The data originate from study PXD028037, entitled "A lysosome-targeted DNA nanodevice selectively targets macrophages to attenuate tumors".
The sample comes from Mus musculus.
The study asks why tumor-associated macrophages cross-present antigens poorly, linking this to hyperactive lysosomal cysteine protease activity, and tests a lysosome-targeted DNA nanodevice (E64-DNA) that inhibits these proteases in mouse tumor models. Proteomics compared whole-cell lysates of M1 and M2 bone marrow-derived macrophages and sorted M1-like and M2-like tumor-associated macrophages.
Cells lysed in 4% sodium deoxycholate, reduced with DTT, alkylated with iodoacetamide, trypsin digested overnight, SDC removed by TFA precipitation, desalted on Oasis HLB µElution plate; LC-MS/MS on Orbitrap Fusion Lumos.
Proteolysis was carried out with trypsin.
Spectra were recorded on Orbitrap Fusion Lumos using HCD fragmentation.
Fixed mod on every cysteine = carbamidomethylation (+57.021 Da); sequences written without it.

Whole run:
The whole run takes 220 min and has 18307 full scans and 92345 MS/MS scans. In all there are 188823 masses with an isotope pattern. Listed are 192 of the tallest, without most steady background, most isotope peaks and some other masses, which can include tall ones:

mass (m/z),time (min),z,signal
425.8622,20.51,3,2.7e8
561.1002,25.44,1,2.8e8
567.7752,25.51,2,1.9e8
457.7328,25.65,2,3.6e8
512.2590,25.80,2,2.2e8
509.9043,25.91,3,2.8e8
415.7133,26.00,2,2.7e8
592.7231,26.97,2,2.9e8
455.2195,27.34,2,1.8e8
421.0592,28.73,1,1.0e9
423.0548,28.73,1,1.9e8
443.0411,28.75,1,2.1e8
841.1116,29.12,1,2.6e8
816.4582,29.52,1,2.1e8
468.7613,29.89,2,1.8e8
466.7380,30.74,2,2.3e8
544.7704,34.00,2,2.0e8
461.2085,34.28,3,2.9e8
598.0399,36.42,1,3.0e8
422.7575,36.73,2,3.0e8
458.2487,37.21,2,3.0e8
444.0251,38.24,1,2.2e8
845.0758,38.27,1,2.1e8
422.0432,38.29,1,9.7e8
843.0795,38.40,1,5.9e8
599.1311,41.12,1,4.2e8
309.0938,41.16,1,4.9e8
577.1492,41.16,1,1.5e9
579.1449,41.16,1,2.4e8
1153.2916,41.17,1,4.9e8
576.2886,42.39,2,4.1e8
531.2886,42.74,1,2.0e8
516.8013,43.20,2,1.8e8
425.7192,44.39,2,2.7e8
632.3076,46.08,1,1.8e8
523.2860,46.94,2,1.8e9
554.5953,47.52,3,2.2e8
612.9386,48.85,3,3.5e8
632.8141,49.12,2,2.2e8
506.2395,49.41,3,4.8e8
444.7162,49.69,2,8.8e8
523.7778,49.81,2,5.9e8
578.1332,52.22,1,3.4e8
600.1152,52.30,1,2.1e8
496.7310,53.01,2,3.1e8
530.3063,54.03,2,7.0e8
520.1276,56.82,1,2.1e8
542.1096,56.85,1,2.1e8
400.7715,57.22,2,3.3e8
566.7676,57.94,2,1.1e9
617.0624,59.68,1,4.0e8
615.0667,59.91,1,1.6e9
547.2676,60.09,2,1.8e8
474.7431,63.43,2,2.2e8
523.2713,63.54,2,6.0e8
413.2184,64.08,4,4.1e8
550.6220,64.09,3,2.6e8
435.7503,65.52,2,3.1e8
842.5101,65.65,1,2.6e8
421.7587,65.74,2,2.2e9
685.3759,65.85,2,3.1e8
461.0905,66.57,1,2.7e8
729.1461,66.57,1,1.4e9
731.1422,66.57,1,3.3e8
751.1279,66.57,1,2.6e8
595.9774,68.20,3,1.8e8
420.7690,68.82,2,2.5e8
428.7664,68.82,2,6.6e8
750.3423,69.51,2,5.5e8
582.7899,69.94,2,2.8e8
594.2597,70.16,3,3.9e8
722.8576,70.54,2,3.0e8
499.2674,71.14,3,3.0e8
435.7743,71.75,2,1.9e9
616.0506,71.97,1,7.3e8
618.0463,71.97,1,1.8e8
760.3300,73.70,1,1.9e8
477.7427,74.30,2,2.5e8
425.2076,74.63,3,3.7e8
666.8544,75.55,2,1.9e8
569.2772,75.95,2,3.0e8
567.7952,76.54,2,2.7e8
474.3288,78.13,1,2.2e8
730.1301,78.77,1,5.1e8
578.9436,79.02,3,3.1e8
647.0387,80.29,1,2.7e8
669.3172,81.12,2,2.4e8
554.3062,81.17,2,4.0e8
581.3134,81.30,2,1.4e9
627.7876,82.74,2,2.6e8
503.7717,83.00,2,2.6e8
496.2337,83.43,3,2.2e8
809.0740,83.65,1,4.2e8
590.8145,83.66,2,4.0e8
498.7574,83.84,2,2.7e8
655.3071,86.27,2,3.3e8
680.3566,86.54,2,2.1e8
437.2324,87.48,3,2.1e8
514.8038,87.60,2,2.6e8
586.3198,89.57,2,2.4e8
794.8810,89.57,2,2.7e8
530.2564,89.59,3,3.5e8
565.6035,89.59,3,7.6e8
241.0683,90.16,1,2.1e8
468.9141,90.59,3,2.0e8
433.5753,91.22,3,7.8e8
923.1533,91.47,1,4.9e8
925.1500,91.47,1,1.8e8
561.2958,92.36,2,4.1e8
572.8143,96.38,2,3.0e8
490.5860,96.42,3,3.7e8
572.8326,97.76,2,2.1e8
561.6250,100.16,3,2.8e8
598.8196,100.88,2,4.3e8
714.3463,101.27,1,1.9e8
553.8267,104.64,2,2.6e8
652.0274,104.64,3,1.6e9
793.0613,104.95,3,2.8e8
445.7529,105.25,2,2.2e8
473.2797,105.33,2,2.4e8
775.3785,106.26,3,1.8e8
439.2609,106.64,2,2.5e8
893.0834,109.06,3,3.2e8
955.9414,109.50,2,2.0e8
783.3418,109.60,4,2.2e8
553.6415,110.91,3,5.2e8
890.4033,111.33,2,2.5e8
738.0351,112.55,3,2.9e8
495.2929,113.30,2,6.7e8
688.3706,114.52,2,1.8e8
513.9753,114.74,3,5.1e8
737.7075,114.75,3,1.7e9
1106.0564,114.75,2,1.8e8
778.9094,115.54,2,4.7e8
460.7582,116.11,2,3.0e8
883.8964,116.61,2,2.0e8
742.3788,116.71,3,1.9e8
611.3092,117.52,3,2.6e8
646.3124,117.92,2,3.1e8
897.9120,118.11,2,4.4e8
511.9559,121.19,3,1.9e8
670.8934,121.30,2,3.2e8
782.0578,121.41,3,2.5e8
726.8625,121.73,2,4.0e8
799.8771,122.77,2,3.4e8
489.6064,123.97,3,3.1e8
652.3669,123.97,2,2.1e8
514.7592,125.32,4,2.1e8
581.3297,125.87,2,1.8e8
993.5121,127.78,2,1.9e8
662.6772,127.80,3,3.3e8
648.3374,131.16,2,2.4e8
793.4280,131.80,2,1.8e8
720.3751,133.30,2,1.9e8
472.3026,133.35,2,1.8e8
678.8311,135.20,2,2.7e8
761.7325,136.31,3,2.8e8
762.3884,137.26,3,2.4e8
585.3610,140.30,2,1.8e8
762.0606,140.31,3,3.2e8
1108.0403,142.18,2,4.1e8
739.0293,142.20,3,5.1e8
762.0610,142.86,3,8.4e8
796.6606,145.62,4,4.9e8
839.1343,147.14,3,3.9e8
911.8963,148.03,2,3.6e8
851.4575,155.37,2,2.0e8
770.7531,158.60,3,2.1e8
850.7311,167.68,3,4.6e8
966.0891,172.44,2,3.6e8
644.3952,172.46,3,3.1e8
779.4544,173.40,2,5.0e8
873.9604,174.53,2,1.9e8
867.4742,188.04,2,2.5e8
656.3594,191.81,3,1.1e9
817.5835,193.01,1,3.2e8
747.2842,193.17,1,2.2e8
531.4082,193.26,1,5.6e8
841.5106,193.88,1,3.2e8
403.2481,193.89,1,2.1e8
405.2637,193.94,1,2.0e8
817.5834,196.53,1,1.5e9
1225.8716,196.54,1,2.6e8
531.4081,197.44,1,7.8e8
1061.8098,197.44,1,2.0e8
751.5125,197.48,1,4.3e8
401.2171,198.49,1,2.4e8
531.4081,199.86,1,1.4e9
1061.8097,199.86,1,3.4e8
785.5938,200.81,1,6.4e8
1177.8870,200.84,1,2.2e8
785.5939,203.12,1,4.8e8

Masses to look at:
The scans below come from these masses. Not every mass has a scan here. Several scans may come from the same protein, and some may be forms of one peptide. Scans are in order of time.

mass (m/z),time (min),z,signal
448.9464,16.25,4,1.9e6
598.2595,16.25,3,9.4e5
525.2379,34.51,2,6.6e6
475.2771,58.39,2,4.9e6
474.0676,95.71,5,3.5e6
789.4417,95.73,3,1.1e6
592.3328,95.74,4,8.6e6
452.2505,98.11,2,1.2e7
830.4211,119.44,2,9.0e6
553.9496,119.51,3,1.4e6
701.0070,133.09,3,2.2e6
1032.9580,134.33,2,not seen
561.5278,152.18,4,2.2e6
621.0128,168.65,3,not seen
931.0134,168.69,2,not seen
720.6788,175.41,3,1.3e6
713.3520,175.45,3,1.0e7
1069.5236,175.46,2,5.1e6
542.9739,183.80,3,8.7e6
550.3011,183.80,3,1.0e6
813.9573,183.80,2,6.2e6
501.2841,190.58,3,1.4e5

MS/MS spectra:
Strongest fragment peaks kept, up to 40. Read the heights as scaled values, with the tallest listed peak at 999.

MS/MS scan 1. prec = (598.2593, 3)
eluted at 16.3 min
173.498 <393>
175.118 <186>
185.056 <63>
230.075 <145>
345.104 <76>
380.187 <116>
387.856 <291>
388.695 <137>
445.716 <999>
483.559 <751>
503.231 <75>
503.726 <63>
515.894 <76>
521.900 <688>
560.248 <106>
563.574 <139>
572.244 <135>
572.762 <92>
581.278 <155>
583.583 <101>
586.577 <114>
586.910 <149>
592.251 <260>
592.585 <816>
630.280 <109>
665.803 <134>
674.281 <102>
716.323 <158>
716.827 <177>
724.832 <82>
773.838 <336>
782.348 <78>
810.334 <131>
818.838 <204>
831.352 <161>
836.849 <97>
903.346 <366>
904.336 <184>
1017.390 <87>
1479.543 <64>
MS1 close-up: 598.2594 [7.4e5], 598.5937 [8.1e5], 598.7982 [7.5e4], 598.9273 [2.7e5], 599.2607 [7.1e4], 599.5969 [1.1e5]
Peptide call: NDDTADRDNPSTCRR (secure, 99%)
From: UDP-N-acetylhexosamine pyrophosphorylase-like protein 1 (Uap1l1, Q3TW96)
Ion assignments: 175.118 (y1), 230.075 (b2), 345.104 (b3), 380.187 (y6-NH3(2+)), 388.695 (y6(2+)), 445.716 (y7(2+)), 483.559 (y12(3+)), 503.231 (y8(2+)), 521.900 (y13(3+)), 572.762 (y9-NH3(2+)), 581.278 (y9(2+)), 592.251 (precursor-H2O(3+)), 592.585 (precursor-NH3(3+)), 630.280 (y10-NH3(2+)), 665.803 (y11-NH3(2+)), 716.323 (y12-NH3(2+)), 716.827 (y12-NH3(2+) iso1), 724.832 (y12(2+)), 773.838 (y13-NH3(2+)), 782.348 (y13(2+)), 831.352 (y14-NH3(2+)), 903.346 (b8), 1017.390 (b9)

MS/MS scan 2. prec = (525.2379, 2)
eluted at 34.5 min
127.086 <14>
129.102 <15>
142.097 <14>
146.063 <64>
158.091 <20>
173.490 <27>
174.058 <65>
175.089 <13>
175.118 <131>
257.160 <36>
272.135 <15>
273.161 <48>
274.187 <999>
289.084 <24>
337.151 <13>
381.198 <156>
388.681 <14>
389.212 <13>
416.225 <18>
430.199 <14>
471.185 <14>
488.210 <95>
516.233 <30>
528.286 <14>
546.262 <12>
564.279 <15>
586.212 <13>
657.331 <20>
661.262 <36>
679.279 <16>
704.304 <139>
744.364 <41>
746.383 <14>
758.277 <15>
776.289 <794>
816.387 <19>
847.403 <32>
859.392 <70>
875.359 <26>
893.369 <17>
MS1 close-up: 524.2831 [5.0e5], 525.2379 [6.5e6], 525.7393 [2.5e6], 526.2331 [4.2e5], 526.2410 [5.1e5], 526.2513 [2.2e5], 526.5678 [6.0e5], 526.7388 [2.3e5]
Peptide call: (ac)-MDSERDVR (secure, 99%)
From: UDP-N-acetylhexosamine pyrophosphorylase-like protein 1 (Uap1l1, Q3TW96)
Ion assignments: 146.063 (a1), 158.091 (y1-NH3), 174.058 (b1), 175.118 (y1), 257.160 (y2-NH3), 272.135 (RD internal), 273.161 (y4(2+)), 274.187 (y2), 289.084 (b2), 381.198 (y6(2+)), 389.212 (y3), 430.199 (y7-NH3(2+)), 488.210 (DSER internal), 516.233 (precursor-H2O(2+)), 528.286 (y4-NH3), 657.331 (y5-NH3), 661.262 (b5), 744.364 (y6-NH3), 758.277 (b6-H2O), 776.289 (b6), 859.392 (y7-NH3), 875.359 (b7)

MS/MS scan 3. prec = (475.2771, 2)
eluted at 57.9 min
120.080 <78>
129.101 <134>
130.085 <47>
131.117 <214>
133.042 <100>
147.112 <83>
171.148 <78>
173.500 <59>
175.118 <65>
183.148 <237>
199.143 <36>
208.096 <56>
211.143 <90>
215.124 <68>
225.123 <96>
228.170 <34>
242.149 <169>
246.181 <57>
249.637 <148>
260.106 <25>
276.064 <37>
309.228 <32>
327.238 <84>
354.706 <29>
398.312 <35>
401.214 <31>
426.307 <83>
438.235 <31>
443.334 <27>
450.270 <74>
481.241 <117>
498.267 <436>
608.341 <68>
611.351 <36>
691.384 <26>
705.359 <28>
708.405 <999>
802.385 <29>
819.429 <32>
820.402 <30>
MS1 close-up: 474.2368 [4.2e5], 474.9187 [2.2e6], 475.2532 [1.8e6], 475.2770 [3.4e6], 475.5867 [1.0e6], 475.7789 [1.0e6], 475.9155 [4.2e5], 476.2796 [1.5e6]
Peptide call: LQPLPPER (secure, 99%)
From: UDP-N-acetylhexosamine pyrophosphorylase-like protein 1 (Uap1l1, Q3TW96) (or a close relative)
Ion assignments: 175.118 (y1), 183.148 (PL-CO internal), 211.143 (PL internal), 225.123 (b2-NH3), 242.149 (b2), 249.637 (y4(2+)), 354.706 (y6(2+)), 401.214 (y3), 481.241 (y4-NH3), 498.267 (y4), 611.351 (y5), 691.384 (y6-NH3), 708.405 (y6), 819.429 (y7-NH3)
Probable co-eluting peptide: KVVVCDNGTGFVK (3+), giving 147.112 (y1), 228.170 (b2), 246.181 (y2), 327.238 (b3), 426.307 (b4), 450.270 (y4), 608.341 (y6)

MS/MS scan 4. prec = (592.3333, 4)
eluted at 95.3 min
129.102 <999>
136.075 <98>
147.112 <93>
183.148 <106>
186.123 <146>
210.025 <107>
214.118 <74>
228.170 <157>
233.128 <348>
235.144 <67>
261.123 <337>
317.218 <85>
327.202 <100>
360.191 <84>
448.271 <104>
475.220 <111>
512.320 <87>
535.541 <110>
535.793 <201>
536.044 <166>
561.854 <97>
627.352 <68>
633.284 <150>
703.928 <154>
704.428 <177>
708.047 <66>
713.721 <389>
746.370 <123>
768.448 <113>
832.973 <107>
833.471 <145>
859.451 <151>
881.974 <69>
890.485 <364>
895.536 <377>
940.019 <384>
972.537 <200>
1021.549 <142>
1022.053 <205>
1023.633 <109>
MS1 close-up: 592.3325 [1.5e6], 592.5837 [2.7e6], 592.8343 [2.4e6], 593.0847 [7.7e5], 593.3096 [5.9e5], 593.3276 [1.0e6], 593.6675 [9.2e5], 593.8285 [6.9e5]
Peptide call: KVPYVDEEGNLVKPLRPN(deam)GIK (probable, 95%)
From: UDP-N-acetylhexosamine pyrophosphorylase-like protein 1 (Uap1l1, Q3TW96)
Ion assignments: 129.102 (y1-H2O), 136.075 (immonium Y), 147.112 (y1), 228.170 (b2), 233.128 (PY-CO internal), 261.123 (PY internal), 317.218 (y3), 327.202 (NLV internal), 360.191 (VPY internal), 448.271 (y8(2+)), 475.220 (PYVD internal), 512.320 (y9(2+)), 535.541 (y19(4+)), 535.793 (y19(4+) iso1), 536.044 (y19(4+) iso2), 561.854 (y10(2+)), 703.928 (y13(2+)), 704.428 (y13(2+) iso1), 713.721 (y19(3+)), 768.448 (y14(2+)), 832.973 (y15(2+)), 833.471 (y15(2+) iso1), 881.974 (y16-NH3(2+)), 890.485 (y16(2+)), 895.536 (y8), 940.019 (y17(2+)), 1021.549 (y18(2+)), 1022.053 (y18(2+) iso1), 1023.633 (y9)

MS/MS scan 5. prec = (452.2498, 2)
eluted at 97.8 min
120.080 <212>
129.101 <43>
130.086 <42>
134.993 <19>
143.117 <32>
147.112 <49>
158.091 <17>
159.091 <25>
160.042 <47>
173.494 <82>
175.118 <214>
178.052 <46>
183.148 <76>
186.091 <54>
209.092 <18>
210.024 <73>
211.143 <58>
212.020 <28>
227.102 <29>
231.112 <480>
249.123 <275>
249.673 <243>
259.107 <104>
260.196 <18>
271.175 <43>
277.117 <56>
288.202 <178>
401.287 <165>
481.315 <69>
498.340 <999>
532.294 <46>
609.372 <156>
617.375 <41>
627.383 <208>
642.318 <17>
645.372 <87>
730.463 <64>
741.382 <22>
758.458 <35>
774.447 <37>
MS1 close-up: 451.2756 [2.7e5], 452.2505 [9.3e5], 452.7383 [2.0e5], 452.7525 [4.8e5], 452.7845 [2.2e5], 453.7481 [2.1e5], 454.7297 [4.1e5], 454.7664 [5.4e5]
Peptide call: EFEPLLR (secure, 99%)
From: UDP-N-acetylhexosamine pyrophosphorylase-like protein 1 (Uap1l1, Q3TW96) (or a close relative)
Ion assignments: 120.080 (immonium F), 158.091 (y1-NH3), 175.118 (y1), 183.148 (PL-CO internal), 209.092 (EP-H2O internal), 211.143 (PL internal), 227.102 (EP internal), 249.123 (a2), 249.673 (y4(2+)), 259.107 (b2-H2O), 271.175 (y2-NH3), 277.117 (b2), 288.202 (y2), 401.287 (y3), 481.315 (y4-NH3), 498.340 (y4), 609.372 (y5-H2O), 627.383 (y5), 774.447 (y6)

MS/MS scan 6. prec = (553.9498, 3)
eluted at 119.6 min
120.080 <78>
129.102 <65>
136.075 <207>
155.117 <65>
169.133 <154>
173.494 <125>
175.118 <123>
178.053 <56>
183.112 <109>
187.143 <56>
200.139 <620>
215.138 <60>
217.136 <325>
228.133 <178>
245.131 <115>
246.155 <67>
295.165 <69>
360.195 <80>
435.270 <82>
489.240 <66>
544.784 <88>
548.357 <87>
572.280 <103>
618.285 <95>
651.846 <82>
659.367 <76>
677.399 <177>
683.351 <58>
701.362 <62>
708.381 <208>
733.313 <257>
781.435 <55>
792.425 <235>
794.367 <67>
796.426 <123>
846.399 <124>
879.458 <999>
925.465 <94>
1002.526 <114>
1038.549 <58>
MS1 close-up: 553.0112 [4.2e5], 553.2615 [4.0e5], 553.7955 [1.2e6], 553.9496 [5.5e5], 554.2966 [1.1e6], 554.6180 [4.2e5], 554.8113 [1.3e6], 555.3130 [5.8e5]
Peptide call: QLQSPFILDEDQAR (secure, 99%)
From: UDP-N-acetylhexosamine pyrophosphorylase-like protein 1 (Uap1l1, Q3TW96)
Ion assignments: 120.080 (immonium F), 175.118 (y1), 246.155 (y2), 489.240 (y4), 618.285 (y5), 683.351 (b6-H2O), 701.362 (b6), 733.313 (y6), 796.426 (b7-H2O), 846.399 (y7)

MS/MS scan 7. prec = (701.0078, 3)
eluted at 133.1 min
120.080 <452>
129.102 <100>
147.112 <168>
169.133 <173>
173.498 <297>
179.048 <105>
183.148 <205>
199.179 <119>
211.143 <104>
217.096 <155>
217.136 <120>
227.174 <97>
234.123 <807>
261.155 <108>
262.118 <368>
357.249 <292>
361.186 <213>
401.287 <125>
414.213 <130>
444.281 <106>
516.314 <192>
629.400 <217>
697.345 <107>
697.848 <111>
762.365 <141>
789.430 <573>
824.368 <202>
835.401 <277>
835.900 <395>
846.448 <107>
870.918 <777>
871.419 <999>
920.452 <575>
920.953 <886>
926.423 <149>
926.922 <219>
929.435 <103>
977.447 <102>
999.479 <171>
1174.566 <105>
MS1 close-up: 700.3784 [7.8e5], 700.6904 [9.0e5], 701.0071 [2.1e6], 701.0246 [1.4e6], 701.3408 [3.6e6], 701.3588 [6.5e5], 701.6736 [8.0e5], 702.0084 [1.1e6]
Peptide call: NFVAFEVCREEEFSPLK (probable, 90%)
From: UDP-N-acetylhexosamine pyrophosphorylase-like protein 1 (Uap1l1, Q3TW96)
Ion assignments: 120.080 (immonium F), 129.102 (y1-H2O), 147.112 (y1), 183.148 (PL-CO internal), 211.143 (PL internal), 234.123 (a2), 262.118 (b2), 357.249 (y3), 361.186 (b3), 414.213 (b4-H2O), 444.281 (y4), 697.345 (y11(2+)), 697.848 (y11(2+) iso1), 835.401 (y13(2+)), 835.900 (y13(2+) iso1), 870.918 (y14(2+)), 871.419 (y14(2+) iso1), 920.452 (y15(2+)), 920.953 (y15(2+) iso1)

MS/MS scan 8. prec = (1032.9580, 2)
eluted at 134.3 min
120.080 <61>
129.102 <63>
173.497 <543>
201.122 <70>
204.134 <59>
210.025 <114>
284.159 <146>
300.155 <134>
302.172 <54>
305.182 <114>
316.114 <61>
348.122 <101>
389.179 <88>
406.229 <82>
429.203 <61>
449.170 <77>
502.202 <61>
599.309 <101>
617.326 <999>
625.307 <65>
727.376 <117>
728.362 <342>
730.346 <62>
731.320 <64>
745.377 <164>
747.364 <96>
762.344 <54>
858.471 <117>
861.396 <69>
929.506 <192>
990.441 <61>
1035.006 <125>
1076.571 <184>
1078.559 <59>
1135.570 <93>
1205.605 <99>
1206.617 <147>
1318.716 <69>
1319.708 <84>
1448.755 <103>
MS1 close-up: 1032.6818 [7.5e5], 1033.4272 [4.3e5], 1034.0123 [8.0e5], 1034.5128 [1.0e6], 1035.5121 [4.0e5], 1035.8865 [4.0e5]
Peptide call: not identified
A peptide near this m/z would explain some peaks: VTTMDAELEFAIQPNTTGK (2+), giving 201.122 (b2), 204.134 (y2), 302.172 (b3), 305.182 (y3), 406.229 (y4), 617.326 (y6), 858.471 (y8), 861.396 (b8), 929.506 (y9), 990.441 (b9), 1076.571 (y10)

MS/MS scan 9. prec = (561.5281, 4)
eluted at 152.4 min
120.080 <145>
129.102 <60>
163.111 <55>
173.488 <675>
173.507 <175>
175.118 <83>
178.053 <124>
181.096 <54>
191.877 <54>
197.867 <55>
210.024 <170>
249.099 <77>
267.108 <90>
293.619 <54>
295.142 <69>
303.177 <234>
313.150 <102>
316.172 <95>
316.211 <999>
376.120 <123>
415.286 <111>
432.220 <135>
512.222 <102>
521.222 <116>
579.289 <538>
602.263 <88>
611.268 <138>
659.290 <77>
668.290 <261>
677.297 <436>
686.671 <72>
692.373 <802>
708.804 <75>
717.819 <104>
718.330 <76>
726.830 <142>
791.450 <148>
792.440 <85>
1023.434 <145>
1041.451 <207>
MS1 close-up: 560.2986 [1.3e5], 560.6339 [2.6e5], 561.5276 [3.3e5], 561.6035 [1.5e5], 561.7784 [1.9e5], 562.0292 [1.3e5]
Peptide call: EHDFFHLDPTNVVLFEQR (secure, 99%)
From: UDP-N-acetylhexosamine pyrophosphorylase-like protein 1 (Uap1l1, Q3TW96)
Ion assignments: 120.080 (immonium F), 175.118 (y1), 249.099 (b2-H2O), 267.108 (b2), 295.142 (FF internal), 303.177 (y2), 313.150 (PTN internal), 432.220 (y3), 512.222 (b8-H2O(2+)), 521.222 (b8(2+)), 579.289 (y4), 611.268 (b10-H2O(2+)), 668.290 (b11-H2O(2+)), 677.297 (b11(2+)), 692.373 (y5), 717.819 (b12-H2O(2+)), 726.830 (b12(2+)), 791.450 (y6), 1023.434 (b8-H2O), 1041.451 (b8)

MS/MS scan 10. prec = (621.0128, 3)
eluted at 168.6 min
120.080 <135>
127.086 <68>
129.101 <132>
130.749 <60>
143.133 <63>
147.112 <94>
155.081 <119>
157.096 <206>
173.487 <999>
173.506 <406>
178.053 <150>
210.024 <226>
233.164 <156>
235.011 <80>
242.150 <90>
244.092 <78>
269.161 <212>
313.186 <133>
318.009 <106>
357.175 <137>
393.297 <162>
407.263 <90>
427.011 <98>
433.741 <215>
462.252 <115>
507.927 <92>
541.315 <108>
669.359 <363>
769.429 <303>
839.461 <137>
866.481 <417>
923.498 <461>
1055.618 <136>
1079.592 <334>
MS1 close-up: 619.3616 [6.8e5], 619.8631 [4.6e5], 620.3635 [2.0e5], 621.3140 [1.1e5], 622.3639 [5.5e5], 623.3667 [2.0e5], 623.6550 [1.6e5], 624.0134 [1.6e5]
Peptide call: IQAINEIGVGPFSQFIK (secure, 99%)
From: Fibronectin type III domain-containing protein 3B (Fndc3b, Q6NWW9)
Ion assignments: 120.080 (immonium F), 127.086 (GP-CO internal), 129.101 (y1-H2O), 147.112 (y1), 155.081 (GP internal), 157.096 (GV internal), 242.150 (b2), 244.092 (NE internal), 313.186 (b3), 357.175 (INE internal), 407.263 (y3), 433.741 (y7(2+)), 462.252 (y8(2+)), 669.359 (b6), 769.429 (y6), 839.461 (b8), 866.481 (y7), 923.498 (y8), 1079.592 (y10)

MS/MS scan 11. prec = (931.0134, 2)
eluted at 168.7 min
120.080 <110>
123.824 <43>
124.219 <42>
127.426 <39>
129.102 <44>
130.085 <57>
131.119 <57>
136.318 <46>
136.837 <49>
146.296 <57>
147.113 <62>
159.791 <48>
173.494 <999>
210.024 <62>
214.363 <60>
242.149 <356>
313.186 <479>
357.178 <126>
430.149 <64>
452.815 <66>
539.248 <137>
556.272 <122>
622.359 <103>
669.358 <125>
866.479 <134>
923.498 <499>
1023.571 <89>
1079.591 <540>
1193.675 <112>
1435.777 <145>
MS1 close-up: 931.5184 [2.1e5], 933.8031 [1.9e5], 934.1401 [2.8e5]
The same neutral mass as scan 10, in a different charge state and at about the same time. The peaks in common include that scan's b2, b3, b6, y1, y7, y8 and y10.
Peptide call: IQAINEIGVGPFSQFIK (secure, 99%)
From: Fibronectin type III domain-containing protein 3B (Fndc3b, Q6NWW9)
Ion assignments: 120.080 (immonium F), 129.102 (y1-H2O), 130.085 (y1-NH3), 147.113 (y1), 242.149 (b2), 313.186 (b3), 357.178 (INE internal), 622.359 (y5), 669.358 (b6), 866.479 (y7), 923.498 (y8), 1079.591 (y10), 1435.777 (y13)

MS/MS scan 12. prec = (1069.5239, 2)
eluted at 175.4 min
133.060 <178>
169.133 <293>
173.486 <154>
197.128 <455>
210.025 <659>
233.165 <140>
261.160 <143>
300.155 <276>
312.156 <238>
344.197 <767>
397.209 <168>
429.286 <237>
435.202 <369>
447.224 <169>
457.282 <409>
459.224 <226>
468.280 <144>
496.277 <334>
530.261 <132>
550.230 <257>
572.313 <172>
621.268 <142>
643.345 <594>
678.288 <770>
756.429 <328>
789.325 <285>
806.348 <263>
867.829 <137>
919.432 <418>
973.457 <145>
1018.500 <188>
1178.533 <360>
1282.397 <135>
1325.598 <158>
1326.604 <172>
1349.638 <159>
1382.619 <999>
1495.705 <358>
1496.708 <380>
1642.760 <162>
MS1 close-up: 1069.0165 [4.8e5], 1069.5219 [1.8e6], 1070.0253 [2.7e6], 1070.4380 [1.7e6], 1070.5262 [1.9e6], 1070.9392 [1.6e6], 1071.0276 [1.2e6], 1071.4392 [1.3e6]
Peptide call: LADPVFIGFCVLQGADCGAK (secure, 99%)
From: UDP-N-acetylhexosamine pyrophosphorylase-like protein 1 (Uap1l1, Q3TW96)
Ion assignments: 169.133 (PV-CO internal), 197.128 (PV internal), 233.165 (FI-CO internal), 261.160 (FI internal), 300.155 (b3), 312.156 (DPV internal), 344.197 (PVF internal), 397.209 (b4), 435.202 (y4), 457.282 (PVFI internal), 459.224 (DPVF internal), 468.280 (a5), 496.277 (b5), 550.230 (y5), 621.268 (y6), 643.345 (b6), 678.288 (y7), 756.429 (b7), 789.325 (y8-NH3), 806.348 (y8), 919.432 (y9), 1018.500 (y10), 1178.533 (y11), 1325.598 (y12), 1326.604 (y12 iso1), 1382.619 (y13), 1495.705 (y14), 1496.708 (y14 iso1), 1642.760 (y15)

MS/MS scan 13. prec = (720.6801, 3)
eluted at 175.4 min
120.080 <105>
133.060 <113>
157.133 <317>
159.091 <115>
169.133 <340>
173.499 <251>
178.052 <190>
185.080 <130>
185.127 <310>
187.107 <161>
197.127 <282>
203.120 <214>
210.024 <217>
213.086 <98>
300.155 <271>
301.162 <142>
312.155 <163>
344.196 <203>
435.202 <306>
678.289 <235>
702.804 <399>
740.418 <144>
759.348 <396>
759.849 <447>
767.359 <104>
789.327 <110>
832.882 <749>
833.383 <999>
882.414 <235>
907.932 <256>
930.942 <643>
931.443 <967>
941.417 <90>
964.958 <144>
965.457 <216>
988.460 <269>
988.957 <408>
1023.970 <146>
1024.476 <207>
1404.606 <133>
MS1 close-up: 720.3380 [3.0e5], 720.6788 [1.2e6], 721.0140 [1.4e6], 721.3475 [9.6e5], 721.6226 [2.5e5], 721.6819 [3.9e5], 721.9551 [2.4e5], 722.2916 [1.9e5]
Peptide call: LADPVFIGFCVLQGADCGAK with a sodium ion in place of a proton (+21.982 Da); the site is not settled (uncertain, 40%); alternatively other (uncertain, 60%)
From: UDP-N-acetylhexosamine pyrophosphorylase-like protein 1 (Uap1l1, Q3TW96), if the peptide is right
Ion assignments: 120.080 (immonium F), 157.133 (a2), 185.127 (b2), 300.155 (b3), 312.155 (DPV internal), 344.196 (PVF internal), 435.202 (y4), 702.804 (y13(2+)), 759.348 (y14(2+)), 759.849 (y14(2+) iso1), 832.882 (y15(2+)), 833.383 (y15(2+) iso1), 882.414 (y16(2+)), 930.942 (y17(2+)), 931.443 (y17(2+) iso1), 941.417 (y9), 988.460 (y18(2+)), 988.957 (y18(2+) iso1), 1023.970 (y19(2+)), 1024.476 (y19(2+) iso1), 1404.606 (y13)

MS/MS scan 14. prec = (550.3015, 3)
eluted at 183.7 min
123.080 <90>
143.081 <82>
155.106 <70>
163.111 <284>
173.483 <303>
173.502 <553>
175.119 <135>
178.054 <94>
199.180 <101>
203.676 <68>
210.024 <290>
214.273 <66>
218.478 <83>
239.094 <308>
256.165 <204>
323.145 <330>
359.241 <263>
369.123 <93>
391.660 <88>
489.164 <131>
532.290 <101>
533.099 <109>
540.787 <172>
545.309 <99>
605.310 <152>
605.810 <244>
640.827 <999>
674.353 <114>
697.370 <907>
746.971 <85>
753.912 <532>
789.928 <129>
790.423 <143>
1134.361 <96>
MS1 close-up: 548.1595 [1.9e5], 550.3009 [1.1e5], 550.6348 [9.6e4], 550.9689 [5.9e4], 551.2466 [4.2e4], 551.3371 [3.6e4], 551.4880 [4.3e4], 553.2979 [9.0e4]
Peptide call: AALLAELASLEADALR and a sodium ion in place of a proton (+21.982 Da), position not fixed by the fragments (probable, 90%)
From: UDP-N-acetylhexosamine pyrophosphorylase-like protein 1 (Uap1l1, Q3TW96)
Ion assignments: 143.081 (b2), 175.119 (y1), 256.165 (b3), 359.241 (y3), 540.787 (y10(2+)), 545.309 (y5), 605.310 (y11(2+)), 640.827 (y12(2+)), 697.370 (y13(2+)), 753.912 (y14(2+))

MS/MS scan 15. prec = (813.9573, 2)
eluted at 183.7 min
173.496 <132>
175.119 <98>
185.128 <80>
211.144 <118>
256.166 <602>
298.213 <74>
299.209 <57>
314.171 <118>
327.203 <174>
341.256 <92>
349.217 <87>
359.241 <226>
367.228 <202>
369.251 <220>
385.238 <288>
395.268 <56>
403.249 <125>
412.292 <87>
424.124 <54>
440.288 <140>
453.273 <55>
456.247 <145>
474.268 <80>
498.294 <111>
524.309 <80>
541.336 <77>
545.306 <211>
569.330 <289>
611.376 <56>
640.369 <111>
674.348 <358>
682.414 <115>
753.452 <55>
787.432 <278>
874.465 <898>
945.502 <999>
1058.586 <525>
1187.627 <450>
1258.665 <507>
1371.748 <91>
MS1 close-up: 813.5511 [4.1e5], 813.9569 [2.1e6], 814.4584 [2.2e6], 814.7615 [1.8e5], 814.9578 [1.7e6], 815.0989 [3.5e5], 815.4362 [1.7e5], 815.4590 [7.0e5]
Compared with scan 14, the neutral mass is about 21.98 Da lighter. Recurring here: scan 14's b3, y1, y3 and y5.
Peptide call: AALLAELASLEADALR (secure, 99%)
From: UDP-N-acetylhexosamine pyrophosphorylase-like protein 1 (Uap1l1, Q3TW96)
Ion assignments: 175.119 (y1), 185.128 (AL internal), 256.166 (b3), 298.213 (ALL internal), 314.171 (LAE internal), 341.256 (a4), 359.241 (y3), 369.251 (b4), 412.292 (a5), 440.288 (b5), 474.268 (y4), 541.336 (a6), 545.306 (y5), 569.330 (b6), 674.348 (y6), 682.414 (b7), 753.452 (b8), 787.432 (y7), 874.465 (y8), 945.502 (y9), 1058.586 (y10), 1187.627 (y11), 1258.665 (y12), 1371.748 (y13)

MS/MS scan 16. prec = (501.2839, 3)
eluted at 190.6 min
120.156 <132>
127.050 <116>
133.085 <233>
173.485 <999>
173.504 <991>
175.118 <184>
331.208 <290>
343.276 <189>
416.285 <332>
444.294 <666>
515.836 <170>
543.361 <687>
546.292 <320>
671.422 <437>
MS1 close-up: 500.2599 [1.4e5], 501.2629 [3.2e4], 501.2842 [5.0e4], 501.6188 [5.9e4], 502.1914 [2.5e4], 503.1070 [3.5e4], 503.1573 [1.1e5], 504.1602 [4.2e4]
Peptide call: GDPVSYVLQVLVGR (probable, 90%)
From: Fibronectin type III domain-containing protein 3B (Fndc3b, Q6NWW9)
Ion assignments: 175.118 (y1), 331.208 (y3), 444.294 (y4), 543.361 (y5), 546.292 (PVSYV internal), 671.422 (y6)

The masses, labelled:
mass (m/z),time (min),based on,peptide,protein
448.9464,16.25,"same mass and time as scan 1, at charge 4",NDDTADRDNPSTCRR,Uap1l1
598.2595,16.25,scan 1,NDDTADRDNPSTCRR,Uap1l1
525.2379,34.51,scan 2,(ac)-MDSERDVR,Uap1l1
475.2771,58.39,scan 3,LQPLPPER,Uap1l1 (or a close relative)
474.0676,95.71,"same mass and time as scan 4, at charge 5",KVPYVDEEGNLVKPLRPN(deam)GIK,Uap1l1
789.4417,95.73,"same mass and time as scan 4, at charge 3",KVPYVDEEGNLVKPLRPN(deam)GIK,Uap1l1
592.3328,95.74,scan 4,KVPYVDEEGNLVKPLRPN(deam)GIK,Uap1l1
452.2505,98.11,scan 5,EFEPLLR,Uap1l1 (or a close relative)
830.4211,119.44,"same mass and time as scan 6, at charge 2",QLQSPFILDEDQAR,Uap1l1
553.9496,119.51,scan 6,QLQSPFILDEDQAR,Uap1l1
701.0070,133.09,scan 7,NFVAFEVCREEEFSPLK,Uap1l1
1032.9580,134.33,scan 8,unknown,-
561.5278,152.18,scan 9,EHDFFHLDPTNVVLFEQR,Uap1l1
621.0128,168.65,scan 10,IQAINEIGVGPFSQFIK,Fndc3b
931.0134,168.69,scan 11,IQAINEIGVGPFSQFIK,Fndc3b
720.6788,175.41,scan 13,"LADPVFIGFCVLQGADCGAK plus a sodium ion in place of a proton (+21.982 Da), site not determined (only a guess)","Uap1l1, if the peptide is right"
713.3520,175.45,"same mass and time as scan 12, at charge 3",LADPVFIGFCVLQGADCGAK,Uap1l1
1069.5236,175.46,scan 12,LADPVFIGFCVLQGADCGAK,Uap1l1
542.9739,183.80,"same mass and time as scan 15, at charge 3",AALLAELASLEADALR,Uap1l1
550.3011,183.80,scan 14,"AALLAELASLEADALR, carrying a sodium ion in place of a proton (+21.982 Da) at an undetermined site",Uap1l1
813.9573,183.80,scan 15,AALLAELASLEADALR,Uap1l1
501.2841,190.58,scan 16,GDPVSYVLQVLVGR,Fndc3b

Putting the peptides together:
- Scans 1, 2, 3, 4, 5, 6, 7, 9, 12, 14 and 15: 10 peptides of UDP-N-acetylhexosamine pyrophosphorylase-like protein 1 (Uap1l1, Q3TW96). These scans cover residues 1-8, 32-47, 71-78, 183-200, 262-281, 347-353, 360-380, 394-425 and 487-500 of its 507 residues. 2 of the peptides could also come from a close relative. Scan 13 may belong here too.
- Scans 10, 11 and 16: 2 peptides of Fibronectin type III domain-containing protein 3B (Fndc3b, Q6NWW9). These scans cover residues 938-954 and 1085-1098 of its 1207 residues.